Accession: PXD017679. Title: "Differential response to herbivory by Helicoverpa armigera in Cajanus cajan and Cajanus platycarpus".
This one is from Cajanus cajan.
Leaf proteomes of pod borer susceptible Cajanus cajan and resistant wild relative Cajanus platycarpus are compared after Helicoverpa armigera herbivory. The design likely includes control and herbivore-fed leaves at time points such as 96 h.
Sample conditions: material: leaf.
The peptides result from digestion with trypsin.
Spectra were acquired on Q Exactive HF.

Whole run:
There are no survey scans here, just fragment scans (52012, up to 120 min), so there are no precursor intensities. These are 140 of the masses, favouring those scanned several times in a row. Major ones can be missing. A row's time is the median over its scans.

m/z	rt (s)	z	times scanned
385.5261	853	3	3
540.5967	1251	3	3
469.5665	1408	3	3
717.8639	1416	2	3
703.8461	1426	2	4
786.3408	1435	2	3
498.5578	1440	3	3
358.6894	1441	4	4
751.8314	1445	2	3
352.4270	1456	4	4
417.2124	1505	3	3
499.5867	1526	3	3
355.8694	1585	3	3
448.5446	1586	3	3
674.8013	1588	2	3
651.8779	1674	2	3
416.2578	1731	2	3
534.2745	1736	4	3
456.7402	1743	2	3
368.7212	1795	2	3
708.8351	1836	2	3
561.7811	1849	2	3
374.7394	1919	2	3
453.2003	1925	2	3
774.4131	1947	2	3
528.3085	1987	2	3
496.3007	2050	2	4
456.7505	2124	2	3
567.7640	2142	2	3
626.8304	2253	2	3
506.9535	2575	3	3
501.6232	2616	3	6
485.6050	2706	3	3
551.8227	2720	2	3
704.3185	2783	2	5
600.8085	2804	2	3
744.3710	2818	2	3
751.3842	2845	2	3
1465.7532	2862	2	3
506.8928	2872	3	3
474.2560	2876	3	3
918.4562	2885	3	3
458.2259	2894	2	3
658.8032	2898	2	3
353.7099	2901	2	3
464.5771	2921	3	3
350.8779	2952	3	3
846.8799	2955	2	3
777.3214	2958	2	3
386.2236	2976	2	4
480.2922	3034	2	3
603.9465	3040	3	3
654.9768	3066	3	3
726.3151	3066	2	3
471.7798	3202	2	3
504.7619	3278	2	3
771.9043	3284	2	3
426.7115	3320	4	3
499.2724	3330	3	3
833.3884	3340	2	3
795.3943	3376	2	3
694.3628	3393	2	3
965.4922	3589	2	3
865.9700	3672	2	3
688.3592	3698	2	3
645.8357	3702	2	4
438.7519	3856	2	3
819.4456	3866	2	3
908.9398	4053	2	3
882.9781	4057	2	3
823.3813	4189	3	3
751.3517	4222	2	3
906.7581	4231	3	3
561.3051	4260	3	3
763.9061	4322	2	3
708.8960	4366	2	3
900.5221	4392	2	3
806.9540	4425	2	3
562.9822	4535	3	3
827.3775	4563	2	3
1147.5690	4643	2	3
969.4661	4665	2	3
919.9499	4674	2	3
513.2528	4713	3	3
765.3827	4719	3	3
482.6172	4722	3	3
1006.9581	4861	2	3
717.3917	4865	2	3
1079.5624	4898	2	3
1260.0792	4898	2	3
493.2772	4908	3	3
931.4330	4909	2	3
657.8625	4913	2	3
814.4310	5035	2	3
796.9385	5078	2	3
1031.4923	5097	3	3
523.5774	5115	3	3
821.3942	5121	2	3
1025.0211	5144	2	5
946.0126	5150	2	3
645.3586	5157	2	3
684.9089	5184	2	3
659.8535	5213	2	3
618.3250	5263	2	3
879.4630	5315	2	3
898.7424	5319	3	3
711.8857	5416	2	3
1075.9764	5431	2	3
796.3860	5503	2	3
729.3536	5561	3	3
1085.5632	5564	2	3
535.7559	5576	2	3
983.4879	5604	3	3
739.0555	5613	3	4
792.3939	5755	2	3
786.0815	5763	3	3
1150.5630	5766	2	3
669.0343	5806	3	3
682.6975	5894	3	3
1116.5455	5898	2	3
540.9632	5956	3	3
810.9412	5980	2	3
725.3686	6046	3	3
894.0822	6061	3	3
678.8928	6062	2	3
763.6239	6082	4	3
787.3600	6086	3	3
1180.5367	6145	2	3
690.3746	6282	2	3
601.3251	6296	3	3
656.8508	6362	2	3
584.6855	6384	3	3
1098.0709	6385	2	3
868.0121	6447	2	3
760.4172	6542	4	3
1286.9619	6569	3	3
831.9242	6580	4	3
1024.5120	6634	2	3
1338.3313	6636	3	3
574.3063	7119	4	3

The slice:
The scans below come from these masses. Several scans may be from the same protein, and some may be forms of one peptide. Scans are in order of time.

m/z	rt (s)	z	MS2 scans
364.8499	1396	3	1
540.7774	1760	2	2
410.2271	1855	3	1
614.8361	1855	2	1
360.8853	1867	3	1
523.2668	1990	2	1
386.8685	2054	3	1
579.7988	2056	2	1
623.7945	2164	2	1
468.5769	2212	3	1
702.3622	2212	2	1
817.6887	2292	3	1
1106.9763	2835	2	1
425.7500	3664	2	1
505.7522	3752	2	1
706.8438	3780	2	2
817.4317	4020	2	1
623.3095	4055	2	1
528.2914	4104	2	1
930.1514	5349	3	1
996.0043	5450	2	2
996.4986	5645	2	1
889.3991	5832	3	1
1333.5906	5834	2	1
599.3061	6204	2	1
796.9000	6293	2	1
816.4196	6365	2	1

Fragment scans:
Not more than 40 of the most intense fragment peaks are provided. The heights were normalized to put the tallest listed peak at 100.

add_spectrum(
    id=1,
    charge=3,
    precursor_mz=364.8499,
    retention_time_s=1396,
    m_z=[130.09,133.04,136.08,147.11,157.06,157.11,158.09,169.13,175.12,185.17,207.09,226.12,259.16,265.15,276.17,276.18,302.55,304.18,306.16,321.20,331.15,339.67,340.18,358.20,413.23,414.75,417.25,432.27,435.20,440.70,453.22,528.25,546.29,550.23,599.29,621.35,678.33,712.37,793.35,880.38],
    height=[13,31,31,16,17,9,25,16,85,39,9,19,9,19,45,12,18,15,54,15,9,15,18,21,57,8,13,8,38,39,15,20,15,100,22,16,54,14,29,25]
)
Matched peaks:
175.12	y1 +R
306.16	y2 +M
435.20	y3 +E
550.23	y4 +D
678.33	y5 +K
339.67	y5++
793.35	y6 +D
880.38	y7 +S
440.70	y7++
157.11	y1-H2O
158.09	y1-NH3
331.15	y5-NH3++
185.17	a2
Candidates, best first:
1. VISDKDEMR (prob. 99%)
From: Pantoate--beta-alanine ligase (KK1_037500, A0A151REX3)

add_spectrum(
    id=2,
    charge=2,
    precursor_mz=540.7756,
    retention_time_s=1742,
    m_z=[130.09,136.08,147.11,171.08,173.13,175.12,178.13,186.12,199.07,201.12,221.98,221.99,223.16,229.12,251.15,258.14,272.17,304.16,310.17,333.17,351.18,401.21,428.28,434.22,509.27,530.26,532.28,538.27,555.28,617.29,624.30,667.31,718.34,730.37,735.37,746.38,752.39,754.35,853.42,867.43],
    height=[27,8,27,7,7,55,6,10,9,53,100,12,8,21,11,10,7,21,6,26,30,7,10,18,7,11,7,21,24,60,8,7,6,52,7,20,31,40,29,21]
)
Matched peaks:
175.12	y1 +R
304.16	y2 +E
530.26	y4 +PE
617.29	y5 +S
730.37	y6 +L
867.43	y7 +H
434.22	y7++
351.18	b3 +NVH
333.17	b3-H2O
186.12	a2
Candidates, best first:
1. NVHLSPEER (prob. 99%)
From: Pantoate--beta-alanine ligase (KK1_037500, A0A151REX3)

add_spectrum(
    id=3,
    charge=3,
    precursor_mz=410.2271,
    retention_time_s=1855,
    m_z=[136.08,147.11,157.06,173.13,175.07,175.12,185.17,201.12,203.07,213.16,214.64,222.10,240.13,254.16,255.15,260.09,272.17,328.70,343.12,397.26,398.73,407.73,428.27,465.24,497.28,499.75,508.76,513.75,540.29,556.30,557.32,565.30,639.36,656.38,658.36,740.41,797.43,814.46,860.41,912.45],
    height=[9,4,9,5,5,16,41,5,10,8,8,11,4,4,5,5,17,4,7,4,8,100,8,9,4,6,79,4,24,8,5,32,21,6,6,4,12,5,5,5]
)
Matched peaks:
175.12	y1 +R
272.17	y2 +P
428.27	y3 +R
214.64	y3++
557.32	y4 +E
656.38	y5 +V
328.70	y5++
814.46	y7 +GT
407.73	y7++
465.24	y8++ +D
508.76	y9++ +S
565.30	y10++ +L
213.16	b2 +VL
254.16	y2-H2O
255.15	y2-NH3
540.29	y4-NH3
639.36	y5-NH3
740.41	y6-NH3
797.43	y7-NH3
398.73	y7-H2O++
912.45	y8-NH3
499.75	y9-H2O++
556.30	y10-H2O++
185.17	a2
173.13	internal LS-CO
175.07	internal SD-CO
201.12	internal LS
203.07	internal SD
260.09	internal SDG
Candidates, best first:
1. VLSDGTVERPR (prob. 99%)
From: Gibberellin receptor GID1L1 (KK1_007747, A0A151U6Y3)

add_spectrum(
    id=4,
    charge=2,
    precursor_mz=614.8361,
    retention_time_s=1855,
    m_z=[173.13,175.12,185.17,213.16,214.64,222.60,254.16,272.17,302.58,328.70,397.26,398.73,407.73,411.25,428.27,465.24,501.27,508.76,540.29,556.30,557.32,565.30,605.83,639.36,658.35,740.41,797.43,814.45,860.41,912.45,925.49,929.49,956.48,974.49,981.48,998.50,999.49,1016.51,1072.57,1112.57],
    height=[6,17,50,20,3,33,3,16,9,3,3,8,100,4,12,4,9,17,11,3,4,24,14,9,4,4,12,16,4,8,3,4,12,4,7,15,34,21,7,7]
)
Same neutral mass as scan 3, at another charge and at about the same time. Recurring here: scan 3's y3, y4, y5++, y7, y7++, y8++, y9++ and y10++.
Matched peaks:
175.12	y1 +R
272.17	y2 +P
428.27	y3 +R
557.32	y4 +E
328.70	y5++ +V
814.45	y7 +GT
407.73	y7++
929.49	y8 +D
465.24	y8++
1016.51	y9 +S
508.76	y9++
565.30	y10++ +L
213.16	b2 +VL
254.16	y2-H2O
411.25	y3-NH3
540.29	y4-NH3
639.36	y5-NH3
740.41	y6-NH3
797.43	y7-NH3
398.73	y7-H2O++
912.45	y8-NH3
998.50	y9-H2O
999.49	y9-NH3
1112.57	y10-NH3
556.30	y10-H2O++
185.17	a2
605.83	parent-H2O++
Candidates, best first:
1. VLSDGTVERPR (prob. 99%)
From: Gibberellin receptor GID1L1 (KK1_007747, A0A151U6Y3)

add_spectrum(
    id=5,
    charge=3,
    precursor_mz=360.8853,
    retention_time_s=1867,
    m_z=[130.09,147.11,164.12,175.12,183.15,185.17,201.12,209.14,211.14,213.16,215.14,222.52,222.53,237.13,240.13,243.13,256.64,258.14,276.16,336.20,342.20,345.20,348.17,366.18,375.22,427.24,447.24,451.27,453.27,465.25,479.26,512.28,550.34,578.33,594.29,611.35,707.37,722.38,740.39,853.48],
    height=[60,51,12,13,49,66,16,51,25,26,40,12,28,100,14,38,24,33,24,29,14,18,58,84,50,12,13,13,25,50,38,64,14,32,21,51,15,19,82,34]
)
Matched peaks:
147.11	y1 +K
276.16	y2 +E
375.22	y3 +V
512.28	y4 +H
256.64	y4++
611.35	y5 +V
740.39	y6 +E
853.48	y7 +L
427.24	y7++
130.09	y1-NH3
258.14	y2-H2O
722.38	y6-H2O
211.14	b2-NH3
453.27	b4-NH3
345.20	b6-NH3++
185.17	internal VL-CO
209.14	internal VH-CO
213.16	internal VL
215.14	internal LE-CO
237.13	internal VH
243.13	internal LE
336.20	internal VHV
342.20	internal VLE
348.17	internal EVH-H2O
366.18	internal EVH
465.25	internal EVHV
479.26	internal LEVH
Candidates, best first:
1. KVLEVHVEK (prob. 99%)
From: DnaJ protein isogeny ANJ1 (KK1_038968, A0A151RB53)

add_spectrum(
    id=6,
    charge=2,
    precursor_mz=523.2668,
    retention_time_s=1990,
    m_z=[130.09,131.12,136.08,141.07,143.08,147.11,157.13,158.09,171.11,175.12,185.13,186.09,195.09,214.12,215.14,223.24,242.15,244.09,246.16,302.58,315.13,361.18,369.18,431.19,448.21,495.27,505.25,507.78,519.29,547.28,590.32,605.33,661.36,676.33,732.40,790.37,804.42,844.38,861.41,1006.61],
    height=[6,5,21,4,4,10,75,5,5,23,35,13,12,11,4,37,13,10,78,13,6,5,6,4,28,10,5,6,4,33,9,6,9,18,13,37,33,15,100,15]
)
Matched peaks:
175.12	y1 +R
246.16	y2 +A
361.18	y3 +D
448.21	y4 +S
547.28	y5 +V
676.33	y6 +E
790.37	y7 +N
861.41	y8 +A
185.13	b2 +AI
158.09	y1-NH3
431.19	y4-NH3
844.38	y8-NH3
157.13	a2
186.09	internal AN
244.09	internal NE
315.13	internal ANE
Candidates, best first:
1. AIANEVSDAR (prob. 99%)
From: RRM domain-containing protein (KK1_020454, A0A151UAK5)

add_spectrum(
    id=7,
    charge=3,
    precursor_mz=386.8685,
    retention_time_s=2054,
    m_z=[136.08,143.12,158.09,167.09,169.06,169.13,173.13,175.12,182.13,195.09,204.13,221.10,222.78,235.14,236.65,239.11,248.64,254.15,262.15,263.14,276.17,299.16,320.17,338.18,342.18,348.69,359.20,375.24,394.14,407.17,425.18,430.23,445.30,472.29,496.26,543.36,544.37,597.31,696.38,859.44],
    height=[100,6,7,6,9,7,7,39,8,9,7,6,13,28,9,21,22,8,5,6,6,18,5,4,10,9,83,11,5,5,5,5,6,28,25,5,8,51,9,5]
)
Matched peaks:
175.12	y1 +R
262.15	y2 +S
359.20	y3 +P
496.26	y4 +H
248.64	y4++
597.31	y5 +T
299.16	y5++
696.38	y6 +V
348.69	y6++
859.44	y7 +Y
430.23	y7++
158.09	y1-NH3
342.18	y3-NH3
169.06	b2-H2O
221.10	internal TH-H2O
235.14	internal YV-CO
239.11	internal TH
263.14	internal YV
320.17	internal VTH-H2O
338.18	internal VTH
136.08	immonium Y
Candidates, best first:
1. EGIYVTHPSR (prob. 99%)
From: DEX1 C-terminal domain-containing protein (KK1_039094, A0A151RAR8)

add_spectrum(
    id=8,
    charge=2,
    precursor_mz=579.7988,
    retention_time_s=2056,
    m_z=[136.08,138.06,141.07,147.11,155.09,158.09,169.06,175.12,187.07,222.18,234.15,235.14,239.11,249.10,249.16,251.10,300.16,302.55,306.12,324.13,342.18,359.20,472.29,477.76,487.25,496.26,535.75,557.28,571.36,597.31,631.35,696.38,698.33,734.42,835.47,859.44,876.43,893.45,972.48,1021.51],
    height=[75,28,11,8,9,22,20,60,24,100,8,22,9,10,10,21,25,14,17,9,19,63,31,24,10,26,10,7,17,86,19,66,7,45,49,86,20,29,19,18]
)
The same neutral mass as scan 7, at another charge and at about the same time. Shared peaks include that scan's y1, y3, y4, y5, y6 and y7.
Matched peaks:
175.12	y1 +R
359.20	y3 +PS
496.26	y4 +H
597.31	y5 +T
696.38	y6 +V
859.44	y7 +Y
187.07	b2 +EG
300.16	b3 +I
158.09	y1-NH3
342.18	y3-NH3
477.76	y8-H2O++
169.06	b2-H2O
239.11	internal TH
136.08	immonium Y
Candidates, best first:
1. EGIYVTHPSR (prob. 99%)
From: DEX1 C-terminal domain-containing protein (KK1_039094, A0A151RAR8)

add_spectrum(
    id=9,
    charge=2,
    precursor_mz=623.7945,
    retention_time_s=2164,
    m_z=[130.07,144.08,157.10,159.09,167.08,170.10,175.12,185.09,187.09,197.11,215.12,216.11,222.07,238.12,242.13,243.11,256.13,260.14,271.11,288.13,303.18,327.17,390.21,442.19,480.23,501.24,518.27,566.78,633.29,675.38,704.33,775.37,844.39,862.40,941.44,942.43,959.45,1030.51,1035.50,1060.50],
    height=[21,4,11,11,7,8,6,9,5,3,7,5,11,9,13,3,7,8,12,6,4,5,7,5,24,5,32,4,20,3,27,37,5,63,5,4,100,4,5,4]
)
Matched peaks:
175.12	y1 +R
303.18	y3 +AG
390.21	y4 +S
518.27	y5 +Q
633.29	y6 +D
704.33	y7 +A
775.37	y8 +A
862.40	y9 +S
959.45	y10 +P
480.23	y10++
1060.50	y11 +T
288.13	b2 +WT
501.24	y5-NH3
844.39	y9-H2O
941.44	y10-H2O
942.43	y10-NH3
260.14	a2
157.10	internal PS-CO
167.08	internal PS-H2O
185.09	internal PS
238.12	internal PSA-H2O
256.13	internal PSA
327.17	internal PSAA
442.19	internal PSAAD
159.09	immonium W
Candidates, best first:
1. WTPSAADQSAGR (prob. 99%)
From: chitinase (KK1_034048, A0A151RPK6)

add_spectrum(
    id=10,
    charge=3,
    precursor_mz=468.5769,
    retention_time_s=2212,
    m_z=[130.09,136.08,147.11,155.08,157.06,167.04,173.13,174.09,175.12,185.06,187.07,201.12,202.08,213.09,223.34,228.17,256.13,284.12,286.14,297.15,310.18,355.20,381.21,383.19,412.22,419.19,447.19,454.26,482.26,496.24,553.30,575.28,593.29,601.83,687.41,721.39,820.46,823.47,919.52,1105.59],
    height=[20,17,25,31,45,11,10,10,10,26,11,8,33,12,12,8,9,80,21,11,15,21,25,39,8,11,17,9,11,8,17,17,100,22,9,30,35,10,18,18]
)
Matched peaks:
147.11	y1 +K
310.18	y2 +Y
381.21	y3 +A
496.24	y4 +D
593.29	y5 +P
297.15	y5++
721.39	y6 +K
820.46	y7 +V
919.52	y8 +V
1105.59	y10 +GE
553.30	y10++
601.83	y11++ +P
202.08	b2 +SN
130.09	y1-NH3
575.28	y5-H2O
185.06	b2-NH3
174.09	a2
155.08	internal PG
187.07	internal GE
213.09	internal PD
228.17	internal VK
284.12	internal PGE
286.14	internal GEV
383.19	internal PGEV
412.22	internal KPDA
447.19	internal PDAY
482.26	internal PGEVV
136.08	immonium Y
Candidates, best first:
1. SNPGEVVKPDAYK (prob. 99%)
From: DnaJ protein isogeny ANJ1 (KK1_038968, A0A151RB53)

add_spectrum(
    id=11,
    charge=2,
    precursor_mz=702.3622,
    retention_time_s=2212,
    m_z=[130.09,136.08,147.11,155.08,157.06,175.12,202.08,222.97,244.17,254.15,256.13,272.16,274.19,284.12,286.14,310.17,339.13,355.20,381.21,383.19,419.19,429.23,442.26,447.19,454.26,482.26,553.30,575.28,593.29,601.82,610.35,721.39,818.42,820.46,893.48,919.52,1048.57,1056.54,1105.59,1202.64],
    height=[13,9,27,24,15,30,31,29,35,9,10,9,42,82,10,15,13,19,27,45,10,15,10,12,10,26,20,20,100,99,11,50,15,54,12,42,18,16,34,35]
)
The same neutral mass as scan 10, in a different charge state and at about the same time. The peaks in common include that scan's y3, y5, y6, y7, y8, y10, y10++ and y11++.
Matched peaks:
147.11	y1 +K
310.17	y2 +Y
381.21	y3 +A
593.29	y5 +PD
721.39	y6 +K
820.46	y7 +V
919.52	y8 +V
1048.57	y9 +E
1105.59	y10 +G
553.30	y10++
1202.64	y11 +P
601.82	y11++
202.08	b2 +SN
130.09	y1-NH3
575.28	y5-H2O
339.13	b4-NH3
155.08	internal PG
284.12	internal PGE
286.14	internal GEV
383.19	internal PGEV
447.19	internal PDAY
482.26	internal PGEVV
610.35	internal PGEVVK
136.08	immonium Y
Candidates, best first:
1. SNPGEVVKPDAYK (prob. 99%)
From: DnaJ protein isogeny ANJ1 (KK1_038968, A0A151RB53)

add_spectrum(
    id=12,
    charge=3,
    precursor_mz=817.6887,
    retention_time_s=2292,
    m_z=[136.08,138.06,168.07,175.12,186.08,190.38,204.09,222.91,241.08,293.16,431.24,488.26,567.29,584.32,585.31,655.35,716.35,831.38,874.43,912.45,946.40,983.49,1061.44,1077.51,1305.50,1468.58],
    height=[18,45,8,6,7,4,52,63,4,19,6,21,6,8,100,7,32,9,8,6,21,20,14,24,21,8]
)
Matched peaks:
175.12	y1 +R
431.24	y4 +GAQ
488.26	y5 +G
585.31	y6 +P
293.16	y6++
716.35	y7 +M
831.38	y8 +D
946.40	y9 +D
1061.44	y10 +D
1305.50	y12 +DE
1468.58	y13 +Y
584.32	b5
655.35	b6 +A
912.45	b8 +QE
983.49	b9 +A
567.29	b5-NH3
136.08	immonium Y
Candidates, best first:
1. KQQQAAQEAYDEDDDMPGGAQR (prob. 99%)
From: DnaJ protein isogeny ANJ1 (KK1_038968, A0A151RB53)

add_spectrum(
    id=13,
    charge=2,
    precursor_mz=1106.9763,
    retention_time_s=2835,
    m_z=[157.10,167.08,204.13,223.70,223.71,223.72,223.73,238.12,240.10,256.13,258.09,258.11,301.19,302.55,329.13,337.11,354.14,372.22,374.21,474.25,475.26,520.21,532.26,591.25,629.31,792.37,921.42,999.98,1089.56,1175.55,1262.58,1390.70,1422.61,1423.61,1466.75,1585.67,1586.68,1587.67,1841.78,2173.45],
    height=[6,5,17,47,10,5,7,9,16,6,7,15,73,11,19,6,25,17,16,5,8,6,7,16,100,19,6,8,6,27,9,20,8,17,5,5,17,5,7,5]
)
Matched peaks:
204.13	y2 +GK
301.19	y3 +P
372.22	y4 +A
532.26	y5 +C[Carbamidomethyl]
629.31	y6 +P
792.37	y7 +Y
1175.55	y11
1262.58	y12 +S
1422.61	y13 +C[Carbamidomethyl]
1585.67	y14 +Y
258.11	b2 +EQ
240.10	b2-H2O
354.14	b3-H2O
238.12	internal PSA-H2O
256.13	internal PSA
258.09	internal PC[Carbamidomethyl]
329.13	internal PC[Carbamidomethyl]A
1423.61	y13 iso1
1586.68	y14 iso1
Candidates, best first:
1. EQNPSAYC[Carbamidomethyl]SPSAQYPC[Carbamidomethyl]APGK as its M+1 isotope (prob. 99%)
From: chitinase (KK1_034048, A0A151RPK6)

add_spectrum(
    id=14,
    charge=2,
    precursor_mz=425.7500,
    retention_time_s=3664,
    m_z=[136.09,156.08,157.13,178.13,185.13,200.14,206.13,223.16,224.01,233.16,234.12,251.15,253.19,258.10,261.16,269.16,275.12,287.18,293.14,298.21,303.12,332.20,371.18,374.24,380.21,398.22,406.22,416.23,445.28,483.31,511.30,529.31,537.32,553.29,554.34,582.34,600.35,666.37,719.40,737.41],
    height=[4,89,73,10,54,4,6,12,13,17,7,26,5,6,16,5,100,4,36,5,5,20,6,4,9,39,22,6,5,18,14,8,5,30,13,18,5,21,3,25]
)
Matched peaks:
156.08	y1 +H
293.14	y2 +H
406.22	y3 +L
553.29	y4 +F
666.37	y5 +L
737.41	y6 +A
185.13	b2 +LA
298.21	b3 +L
445.28	b4 +F
275.12	y2-H2O
157.13	a2
223.16	internal LH-CO
233.16	internal LF-CO
251.15	internal LH
261.16	internal LF
332.20	internal ALF
374.24	internal LFL
398.22	internal FLH
511.30	internal LFLH
Candidates, best first:
1. LALFLHH (prob. 95%)
2. LAIFLHH (prob. 5%)
The sequence fits with Ile and with Leu.
From: Gibberellin receptor GID1L1 (KK1_007747, A0A151U6Y3)

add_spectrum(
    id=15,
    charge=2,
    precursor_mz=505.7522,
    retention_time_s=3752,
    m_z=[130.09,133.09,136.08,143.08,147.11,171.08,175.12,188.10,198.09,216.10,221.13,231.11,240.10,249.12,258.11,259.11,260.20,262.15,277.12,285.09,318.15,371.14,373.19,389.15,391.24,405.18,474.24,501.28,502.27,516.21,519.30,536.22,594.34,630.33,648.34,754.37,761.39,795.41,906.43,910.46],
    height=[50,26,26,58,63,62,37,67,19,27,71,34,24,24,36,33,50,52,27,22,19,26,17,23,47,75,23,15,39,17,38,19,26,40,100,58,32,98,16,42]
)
Matched peaks: no ion series assigned
Candidates, best first: unidentified

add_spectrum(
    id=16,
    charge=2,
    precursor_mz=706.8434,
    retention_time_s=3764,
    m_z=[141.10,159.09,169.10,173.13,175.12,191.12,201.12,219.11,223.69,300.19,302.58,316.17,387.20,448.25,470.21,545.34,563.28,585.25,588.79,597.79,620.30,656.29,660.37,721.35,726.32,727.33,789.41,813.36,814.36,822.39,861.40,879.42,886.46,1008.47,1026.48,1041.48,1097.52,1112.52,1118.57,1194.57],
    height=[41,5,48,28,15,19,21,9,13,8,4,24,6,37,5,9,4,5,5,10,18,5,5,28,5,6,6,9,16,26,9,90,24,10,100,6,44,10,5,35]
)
Matched peaks:
175.12	y1 +R
448.25	y4 +TAT
563.28	y5 +D
620.30	y6 +G
721.35	y7 +T
822.39	y8 +T
879.42	y9 +G
1026.48	y10 +F
1097.52	y11 +A
1194.57	y12 +P
597.79	y12++
219.11	b2 +AF
316.17	b3 +P
387.20	b4 +A
861.40	y9-H2O
1008.47	y10-H2O
588.79	y12-H2O++
191.12	a2
141.10	internal PA-CO
169.10	internal PA
Candidates, best first:
1. AFPAFGTTGDTATR (prob. 99%)
From: chitinase (KK1_034048, A0A151RPK6)

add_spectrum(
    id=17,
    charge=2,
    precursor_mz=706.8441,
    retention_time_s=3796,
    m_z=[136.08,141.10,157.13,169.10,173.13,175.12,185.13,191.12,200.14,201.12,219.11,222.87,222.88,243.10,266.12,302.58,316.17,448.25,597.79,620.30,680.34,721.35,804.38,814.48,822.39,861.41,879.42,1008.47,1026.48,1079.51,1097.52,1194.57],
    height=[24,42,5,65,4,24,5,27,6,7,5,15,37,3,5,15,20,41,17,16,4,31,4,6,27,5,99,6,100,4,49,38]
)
Same precursor as scan 16. Recurring here: scan 16's y6, y7, y8, y9, y10, y11, y12 and y12++.
Matched peaks:
175.12	y1 +R
448.25	y4 +TAT
620.30	y6 +GD
721.35	y7 +T
822.39	y8 +T
879.42	y9 +G
1026.48	y10 +F
1097.52	y11 +A
1194.57	y12 +P
597.79	y12++
219.11	b2 +AF
316.17	b3 +P
804.38	y8-H2O
861.41	y9-H2O
1008.47	y10-H2O
1079.51	y11-H2O
191.12	a2
141.10	internal PA-CO
169.10	internal PA
Candidates, best first:
1. AFPAFGTTGDTATR (prob. 99%)
From: chitinase (KK1_034048, A0A151RPK6)

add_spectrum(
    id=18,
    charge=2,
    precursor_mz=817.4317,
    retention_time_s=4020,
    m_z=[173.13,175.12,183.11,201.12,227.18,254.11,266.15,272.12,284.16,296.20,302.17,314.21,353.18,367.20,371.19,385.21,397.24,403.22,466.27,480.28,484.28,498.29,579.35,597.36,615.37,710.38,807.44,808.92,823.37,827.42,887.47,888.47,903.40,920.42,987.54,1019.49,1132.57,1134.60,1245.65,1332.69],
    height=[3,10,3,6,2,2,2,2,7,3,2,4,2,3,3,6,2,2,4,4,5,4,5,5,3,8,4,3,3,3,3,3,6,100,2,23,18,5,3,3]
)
Matched peaks:
175.12	y1 +R
823.37	y7
920.42	y8 +P
1019.49	y9 +V
1132.57	y10 +L
1245.65	y11 +L
1332.69	y12 +S
201.12	b2 +VT
302.17	b3 +T
615.37	b6 +SLL
903.40	y8-NH3
183.11	b2-H2O
284.16	b3-H2O
371.19	b4-H2O
484.28	b5-H2O
597.36	b6-H2O
173.13	a2
808.92	parent-NH3++
227.18	internal LL
296.20	internal SLL-H2O
314.21	internal SLL
403.22	internal TTSL
Candidates, best first:
1. VTTSLLVPGNYQGER (prob. 99%)
From: DEX1 C-terminal domain-containing protein (KK1_039094, A0A151RAR8)

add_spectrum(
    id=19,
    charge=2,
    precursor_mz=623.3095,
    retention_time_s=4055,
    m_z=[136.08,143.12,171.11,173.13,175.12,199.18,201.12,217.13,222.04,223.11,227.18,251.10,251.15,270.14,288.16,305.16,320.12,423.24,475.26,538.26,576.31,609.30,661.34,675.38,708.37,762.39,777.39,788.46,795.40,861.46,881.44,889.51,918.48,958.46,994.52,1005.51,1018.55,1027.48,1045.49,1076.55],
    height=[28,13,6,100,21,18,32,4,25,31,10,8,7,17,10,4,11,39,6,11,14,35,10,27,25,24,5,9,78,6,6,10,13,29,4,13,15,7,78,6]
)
Matched peaks:
175.12	y1 +R
423.24	y3 +TF
538.26	y4 +D
609.30	y5 +A
795.40	y7 +SV
958.46	y8 +Y
1045.49	y9 +S
201.12	b2 +SL
288.16	b3 +S
305.16	y2-NH3
777.39	y7-H2O
1027.48	y9-H2O
270.14	b3-H2O
173.13	a2
143.12	internal VA-CO
171.11	internal VA
223.11	internal SY-CO
251.10	internal SY
136.08	immonium Y
Candidates, best first:
1. SLSYSVADTFR (prob. 99%)
From: Histone deacetylase 14 (KK1_024217, A0A151TLC6)

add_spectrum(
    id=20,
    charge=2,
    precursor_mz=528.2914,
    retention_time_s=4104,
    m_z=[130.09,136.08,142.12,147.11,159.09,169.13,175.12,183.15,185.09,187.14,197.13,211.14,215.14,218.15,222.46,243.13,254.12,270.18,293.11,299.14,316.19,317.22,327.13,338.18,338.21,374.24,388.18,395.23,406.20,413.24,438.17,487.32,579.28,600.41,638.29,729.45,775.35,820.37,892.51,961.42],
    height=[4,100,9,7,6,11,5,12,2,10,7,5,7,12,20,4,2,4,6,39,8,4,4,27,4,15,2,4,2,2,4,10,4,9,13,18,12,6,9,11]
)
Matched peaks:
147.11	y1 +K
218.15	y2 +A
317.22	y3 +V
374.24	y4 +G
487.32	y5 +L
600.41	y6 +I
729.45	y7 +E
892.51	y8 +Y
327.13	b2 +YY
130.09	y1-NH3
299.14	a2
215.14	internal EI-CO
243.13	internal EI
270.18	internal LGV
293.11	internal YE
406.20	internal YEI
413.24	internal EILG
136.08	immonium Y
Candidates, best first:
1. YYEILGVAK (prob. 99%)
From: DnaJ protein isogeny ANJ1 (KK1_038968, A0A151RB53)

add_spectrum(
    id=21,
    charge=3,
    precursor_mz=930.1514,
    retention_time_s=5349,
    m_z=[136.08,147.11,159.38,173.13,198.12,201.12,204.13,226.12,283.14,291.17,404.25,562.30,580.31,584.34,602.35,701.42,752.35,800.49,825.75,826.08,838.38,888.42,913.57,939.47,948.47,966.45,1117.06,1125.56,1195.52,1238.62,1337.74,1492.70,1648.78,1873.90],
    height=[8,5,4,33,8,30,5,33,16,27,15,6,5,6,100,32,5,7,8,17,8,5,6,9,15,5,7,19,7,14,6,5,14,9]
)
Matched peaks:
147.11	y1 +K
204.13	y2 +G
291.17	y3 +S
404.25	y4 +L
602.35	y6 +PT
701.42	y7 +V
800.49	y8 +V
913.57	y9 +L
1337.74	y13
948.47	y19++
1125.56	y23++
825.75	y25+++ +PQ
201.12	b2 +SL
584.34	y6-H2O
939.47	y19-H2O++
1117.06	y23-NH3++
173.13	a2
198.12	internal PQ-CO
226.12	internal PQ
283.14	internal PQG
580.31	internal PQGPTV
826.08	y25+++ iso1
Candidates, best first:
1. SLIPQGPTVGDVDGDGHTELVVPTLSGK (prob. 90%)
From: DEX1 C-terminal domain-containing protein (KK1_039094, A0A151RAR8)

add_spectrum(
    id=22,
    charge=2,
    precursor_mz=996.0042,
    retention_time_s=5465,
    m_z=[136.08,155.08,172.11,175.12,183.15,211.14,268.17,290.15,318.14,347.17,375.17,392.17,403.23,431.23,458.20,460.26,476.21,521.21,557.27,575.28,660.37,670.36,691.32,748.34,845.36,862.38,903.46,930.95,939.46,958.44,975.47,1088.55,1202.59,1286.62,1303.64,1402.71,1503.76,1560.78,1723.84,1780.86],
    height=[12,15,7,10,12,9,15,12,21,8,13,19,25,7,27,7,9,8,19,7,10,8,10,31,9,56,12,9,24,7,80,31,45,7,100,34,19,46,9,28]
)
Matched peaks:
175.12	y1 +R
392.17	y3 +C[Carbamidomethyl]G
521.21	y4 +E
691.32	y6 +GL
748.34	y7 +G
862.38	y8 +N
975.47	y9 +I
1088.55	y10 +I
1202.59	y11 +N
1303.64	y12 +T
1402.71	y13 +V
1503.76	y14 +T
1560.78	y15 +G
1723.84	y16 +Y
1780.86	y17 +G
939.46	y18++ +P
211.14	b2 +LP
268.17	b3 +G
431.23	b4 +Y
903.46	b9
845.36	y8-NH3
958.44	y9-NH3
1286.62	y12-NH3
930.95	y18-NH3++
670.36	b7-H2O
183.15	a2
403.23	a4
155.08	internal PG
318.14	internal PGY
375.17	internal PGYG
476.21	internal PGYGT
575.28	internal PGYGTV
136.08	immonium Y
Candidates, best first:
1. LPGYGTVTNIINGGLEC[Carbamidomethyl]GR (prob. 99%)
From: chitinase (KK1_034048, A0A151RPK6)

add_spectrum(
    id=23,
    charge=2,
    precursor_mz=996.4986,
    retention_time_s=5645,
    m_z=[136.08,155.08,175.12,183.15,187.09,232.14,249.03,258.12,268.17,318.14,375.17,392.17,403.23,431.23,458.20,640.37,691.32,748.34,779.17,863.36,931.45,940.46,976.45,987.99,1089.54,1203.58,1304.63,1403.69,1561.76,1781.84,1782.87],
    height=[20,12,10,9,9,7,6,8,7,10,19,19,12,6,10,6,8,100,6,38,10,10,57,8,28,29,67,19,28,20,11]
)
Against scan 22, the neutral mass is about 0.99 Da heavier. Recurring here: scan 22's b3, b4, y1, y3, y6 and y7. Shifted by that mass: scan 22's y8 to 863.36, y9 to 976.45, y10 to 1089.54, y11 to 1203.58, y12 to 1304.63.
Matched peaks:
175.12	y1 +R
232.14	y2 +G
392.17	y3 +C[Carbamidomethyl]
691.32	y6 +GLE
748.34	y7 +G
863.36	y8 +N[Deamidated]
976.45	y9 +I
1089.54	y10 +I
1203.58	y11 +N
1304.63	y12 +T
1403.69	y13 +V
1561.76	y15 +GT
1781.84	y17 +GY
268.17	b3 +LPG
431.23	b4 +Y
931.45	y18-NH3++
183.15	a2
403.23	a4
155.08	internal PG
318.14	internal PGY
375.17	internal PGYG
136.08	immonium Y
Candidates, best first:
1. LPGYGTVTNIIN[Deamidated]GGLEC[Carbamidomethyl]GR (prob. 99%)
From: chitinase (KK1_034048, A0A151RPK6)

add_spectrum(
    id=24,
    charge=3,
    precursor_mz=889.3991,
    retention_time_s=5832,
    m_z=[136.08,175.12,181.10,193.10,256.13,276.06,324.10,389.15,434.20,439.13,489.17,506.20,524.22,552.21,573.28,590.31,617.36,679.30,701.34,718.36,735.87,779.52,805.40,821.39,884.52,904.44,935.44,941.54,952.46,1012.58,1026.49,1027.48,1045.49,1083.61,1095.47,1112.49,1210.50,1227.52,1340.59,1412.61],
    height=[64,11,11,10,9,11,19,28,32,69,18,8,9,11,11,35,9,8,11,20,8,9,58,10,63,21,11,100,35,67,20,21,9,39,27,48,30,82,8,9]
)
Matched peaks:
434.20	y4
590.31	y5 +R
718.36	y6 +Q
805.40	y7 +S
952.46	y8 +F
1112.49	y9 +C[Carbamidomethyl]
1227.52	y10 +D
1340.59	y11 +L
324.10	b2 +YC[Carbamidomethyl]
439.13	b3 +D
552.21	b4 +L
821.39	b7 +LGV
573.28	y5-NH3
701.34	y6-NH3
935.44	y8-NH3
1095.47	y9-NH3
1210.50	y10-NH3
524.22	a4
276.06	internal C[Carbamidomethyl]D
389.15	internal C[Carbamidomethyl]DL
136.08	immonium Y
Candidates, best first:
1. YC[Carbamidomethyl]DLLGVGYGNNLDC[Carbamidomethyl]FSQRPFGN (prob. 99%)
From: chitinase (KK1_034048, A0A151RPK6)

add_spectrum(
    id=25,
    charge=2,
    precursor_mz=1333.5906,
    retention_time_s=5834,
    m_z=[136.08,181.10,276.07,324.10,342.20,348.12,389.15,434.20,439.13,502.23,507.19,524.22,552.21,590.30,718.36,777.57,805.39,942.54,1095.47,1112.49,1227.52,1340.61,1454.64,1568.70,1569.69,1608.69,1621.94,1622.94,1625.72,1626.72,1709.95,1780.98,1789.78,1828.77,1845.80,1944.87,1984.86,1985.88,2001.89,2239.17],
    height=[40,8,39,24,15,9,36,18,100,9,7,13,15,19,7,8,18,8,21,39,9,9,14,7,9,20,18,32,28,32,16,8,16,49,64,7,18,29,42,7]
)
Same neutral mass as scan 24, in a different charge state and at about the same time. The peaks in common include scan 24's b4, y4, y5, y6, y7, y9, y10 and y11.
Matched peaks:
434.20	y4
590.30	y5 +R
718.36	y6 +Q
805.39	y7 +S
1112.49	y9 +C[Carbamidomethyl]F
1227.52	y10 +D
1340.61	y11 +L
1454.64	y12 +N
1568.70	y13 +N
1625.72	y14 +G
1845.80	y16 +GY
1944.87	y17 +V
2001.89	y18 +G
324.10	b2 +YC[Carbamidomethyl]
439.13	b3 +D
552.21	b4 +L
1095.47	y9-NH3
1608.69	y14-NH3
1828.77	y16-NH3
1984.86	y18-NH3
524.22	a4
276.07	internal C[Carbamidomethyl]D
342.20	internal DLL
389.15	internal C[Carbamidomethyl]DL
502.23	internal C[Carbamidomethyl]DLL
136.08	immonium Y
1626.72	y14 iso1
1985.88	y18-NH3 iso1
Candidates, best first:
1. YC[Carbamidomethyl]DLLGVGYGNNLDC[Carbamidomethyl]FSQRPFGN (prob. 99%)
From: chitinase (KK1_034048, A0A151RPK6)

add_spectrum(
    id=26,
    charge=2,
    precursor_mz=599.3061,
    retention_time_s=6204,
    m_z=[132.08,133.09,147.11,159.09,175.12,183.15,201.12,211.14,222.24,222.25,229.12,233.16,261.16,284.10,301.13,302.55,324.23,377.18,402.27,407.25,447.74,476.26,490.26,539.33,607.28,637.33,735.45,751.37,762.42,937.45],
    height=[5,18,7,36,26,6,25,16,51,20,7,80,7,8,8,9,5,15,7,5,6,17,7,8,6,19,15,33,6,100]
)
Matched peaks:
175.12	y1 +R
377.18	y3 +SD
490.26	y4 +L
637.33	y5 +F
751.37	y6 +N
937.45	y7 +W
261.16	b2 +FI
233.16	a2
201.12	internal LS
301.13	internal WN
159.09	immonium W
Candidates, best first:
1. FIWNFLSDR (prob. 99%)
From: Nicastrin (KK1_020188, A0A151U9H1)

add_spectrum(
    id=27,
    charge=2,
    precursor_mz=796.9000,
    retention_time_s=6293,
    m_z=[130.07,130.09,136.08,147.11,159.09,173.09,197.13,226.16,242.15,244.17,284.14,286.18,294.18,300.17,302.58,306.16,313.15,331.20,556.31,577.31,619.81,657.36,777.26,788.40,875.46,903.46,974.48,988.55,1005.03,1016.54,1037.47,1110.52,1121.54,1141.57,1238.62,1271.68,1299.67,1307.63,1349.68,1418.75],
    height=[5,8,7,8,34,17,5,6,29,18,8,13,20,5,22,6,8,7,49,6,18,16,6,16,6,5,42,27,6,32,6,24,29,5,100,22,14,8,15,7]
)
Matched peaks:
147.11	y1 +K
244.17	y2 +P
331.20	y3 +S
556.31	y5 +PQ
657.36	y6 +T
788.40	y7 +M
974.48	y8 +W
1121.54	y9 +F
1307.63	y10 +W
173.09	b2 +TA
286.18	b3 +I
130.09	y1-NH3
226.16	y2-H2O
313.15	internal PQS
159.09	immonium W
Candidates, best first:
1. TAIWFWMTPQSPK (prob. 99%)
From: chitinase (KK1_034048, A0A151RPK6)

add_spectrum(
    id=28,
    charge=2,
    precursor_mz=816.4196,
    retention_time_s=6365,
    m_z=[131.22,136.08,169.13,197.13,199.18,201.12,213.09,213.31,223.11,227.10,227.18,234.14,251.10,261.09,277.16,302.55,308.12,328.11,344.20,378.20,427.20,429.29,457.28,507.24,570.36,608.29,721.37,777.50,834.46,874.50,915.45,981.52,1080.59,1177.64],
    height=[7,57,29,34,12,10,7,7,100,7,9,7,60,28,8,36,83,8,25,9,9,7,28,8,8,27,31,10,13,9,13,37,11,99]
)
Matched peaks:
234.14	y2 +SK
378.20	y4 +SG
507.24	y5 +E
608.29	y6 +T
721.37	y7 +L
834.46	y8 +L
981.52	y9 +F
1080.59	y10 +V
1177.64	y11 +P
251.10	b2 +SY
308.12	b3 +G
223.11	a2
169.13	internal PV-CO
197.13	internal PV
199.18	internal LL-CO
227.18	internal LL
344.20	internal FPV
457.28	internal PVFL
570.36	internal PVFLL
136.08	immonium Y
Candidates, best first:
1. SYGFPVFLLTESGSK (prob. 99%)
From: Nicastrin (KK1_020188, A0A151U9H1)

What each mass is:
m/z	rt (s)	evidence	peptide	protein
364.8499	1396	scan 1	VISDKDEMR	Pantoate--beta-alanine ligase (A0A151REX3)
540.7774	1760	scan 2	NVHLSPEER	Pantoate--beta-alanine ligase (A0A151REX3)
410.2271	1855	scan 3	VLSDGTVERPR	Gibberellin receptor GID1L1 (A0A151U6Y3)
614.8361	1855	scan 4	VLSDGTVERPR	Gibberellin receptor GID1L1 (A0A151U6Y3)
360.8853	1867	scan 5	KVLEVHVEK	DnaJ protein isogeny ANJ1 (A0A151RB53)
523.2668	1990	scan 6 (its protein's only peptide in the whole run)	AIANEVSDAR	RRM domain-containing protein (A0A151UAK5) (rests on one peptide)
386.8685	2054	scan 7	EGIYVTHPSR	DEX1 C-terminal domain-containing protein (A0A151RAR8)
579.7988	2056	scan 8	EGIYVTHPSR	DEX1 C-terminal domain-containing protein (A0A151RAR8)
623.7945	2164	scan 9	WTPSAADQSAGR	chitinase (A0A151RPK6)
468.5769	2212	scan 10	SNPGEVVKPDAYK	DnaJ protein isogeny ANJ1 (A0A151RB53)
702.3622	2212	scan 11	SNPGEVVKPDAYK	DnaJ protein isogeny ANJ1 (A0A151RB53)
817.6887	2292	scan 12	KQQQAAQEAYDEDDDMPGGAQR	DnaJ protein isogeny ANJ1 (A0A151RB53)
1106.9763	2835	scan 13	EQNPSAYC[Carbamidomethyl]SPSAQYPC[Carbamidomethyl]APGK as its M+1 isotope	chitinase (A0A151RPK6)
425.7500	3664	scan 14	LALFLHH	Gibberellin receptor GID1L1 (A0A151U6Y3)
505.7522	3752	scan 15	unassigned	-
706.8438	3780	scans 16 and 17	AFPAFGTTGDTATR	chitinase (A0A151RPK6)
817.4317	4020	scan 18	VTTSLLVPGNYQGER	DEX1 C-terminal domain-containing protein (A0A151RAR8)
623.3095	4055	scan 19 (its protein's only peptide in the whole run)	SLSYSVADTFR	Histone deacetylase 14 (A0A151TLC6) (rests on one peptide)
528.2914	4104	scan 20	YYEILGVAK	DnaJ protein isogeny ANJ1 (A0A151RB53)
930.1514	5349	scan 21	SLIPQGPTVGDVDGDGHTELVVPTLSGK	DEX1 C-terminal domain-containing protein (A0A151RAR8)
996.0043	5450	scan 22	LPGYGTVTNIINGGLEC[Carbamidomethyl]GR	chitinase (A0A151RPK6)
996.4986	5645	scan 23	LPGYGTVTNIIN[Deamidated]GGLEC[Carbamidomethyl]GR	chitinase (A0A151RPK6)
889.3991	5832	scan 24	YC[Carbamidomethyl]DLLGVGYGNNLDC[Carbamidomethyl]FSQRPFGN	chitinase (A0A151RPK6)
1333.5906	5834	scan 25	YC[Carbamidomethyl]DLLGVGYGNNLDC[Carbamidomethyl]FSQRPFGN	chitinase (A0A151RPK6)
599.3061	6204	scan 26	FIWNFLSDR	Nicastrin (A0A151U9H1)
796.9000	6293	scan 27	TAIWFWMTPQSPK	chitinase (A0A151RPK6)
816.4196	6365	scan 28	SYGFPVFLLTESGSK	Nicastrin (A0A151U9H1)

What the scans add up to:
- Scans 1 and 2: 2 peptides of Pantoate--beta-alanine ligase (KK1_037500, A0A151REX3). These scans cover residues 7-15 and 201-209 of its 293 residues.
- Scans 3, 4 and 14: 2 peptides of Gibberellin receptor GID1L1 (KK1_007747, A0A151U6Y3). These scans cover residues 24-34 and 318-324 of its 324 residues.
- Scans 5, 10, 11, 12 and 20: 4 peptides of DnaJ protein isogeny ANJ1 (KK1_038968, A0A151RB53). These scans cover residues 14-22, 254-262, 337-349 and 425-446 of its 452 residues.
- Scans 7, 8, 18 and 21: 3 peptides of DEX1 C-terminal domain-containing protein (KK1_039094, A0A151RAR8). These scans cover residues 496-523, 639-648 and 680-694 of its 785 residues.
- Scans 9, 13, 16, 17, 22, 23, 24, 25 and 27: 6 peptides of chitinase (KK1_034048, A0A151RPK6). These scans cover residues 105-118, 154-173, 217-229, 240-270 and 286-308 of its 316 residues.
- Scans 26 and 28: 2 peptides of Nicastrin (KK1_020188, A0A151U9H1). These scans cover residues 122-136 and 520-528 of its 655 residues.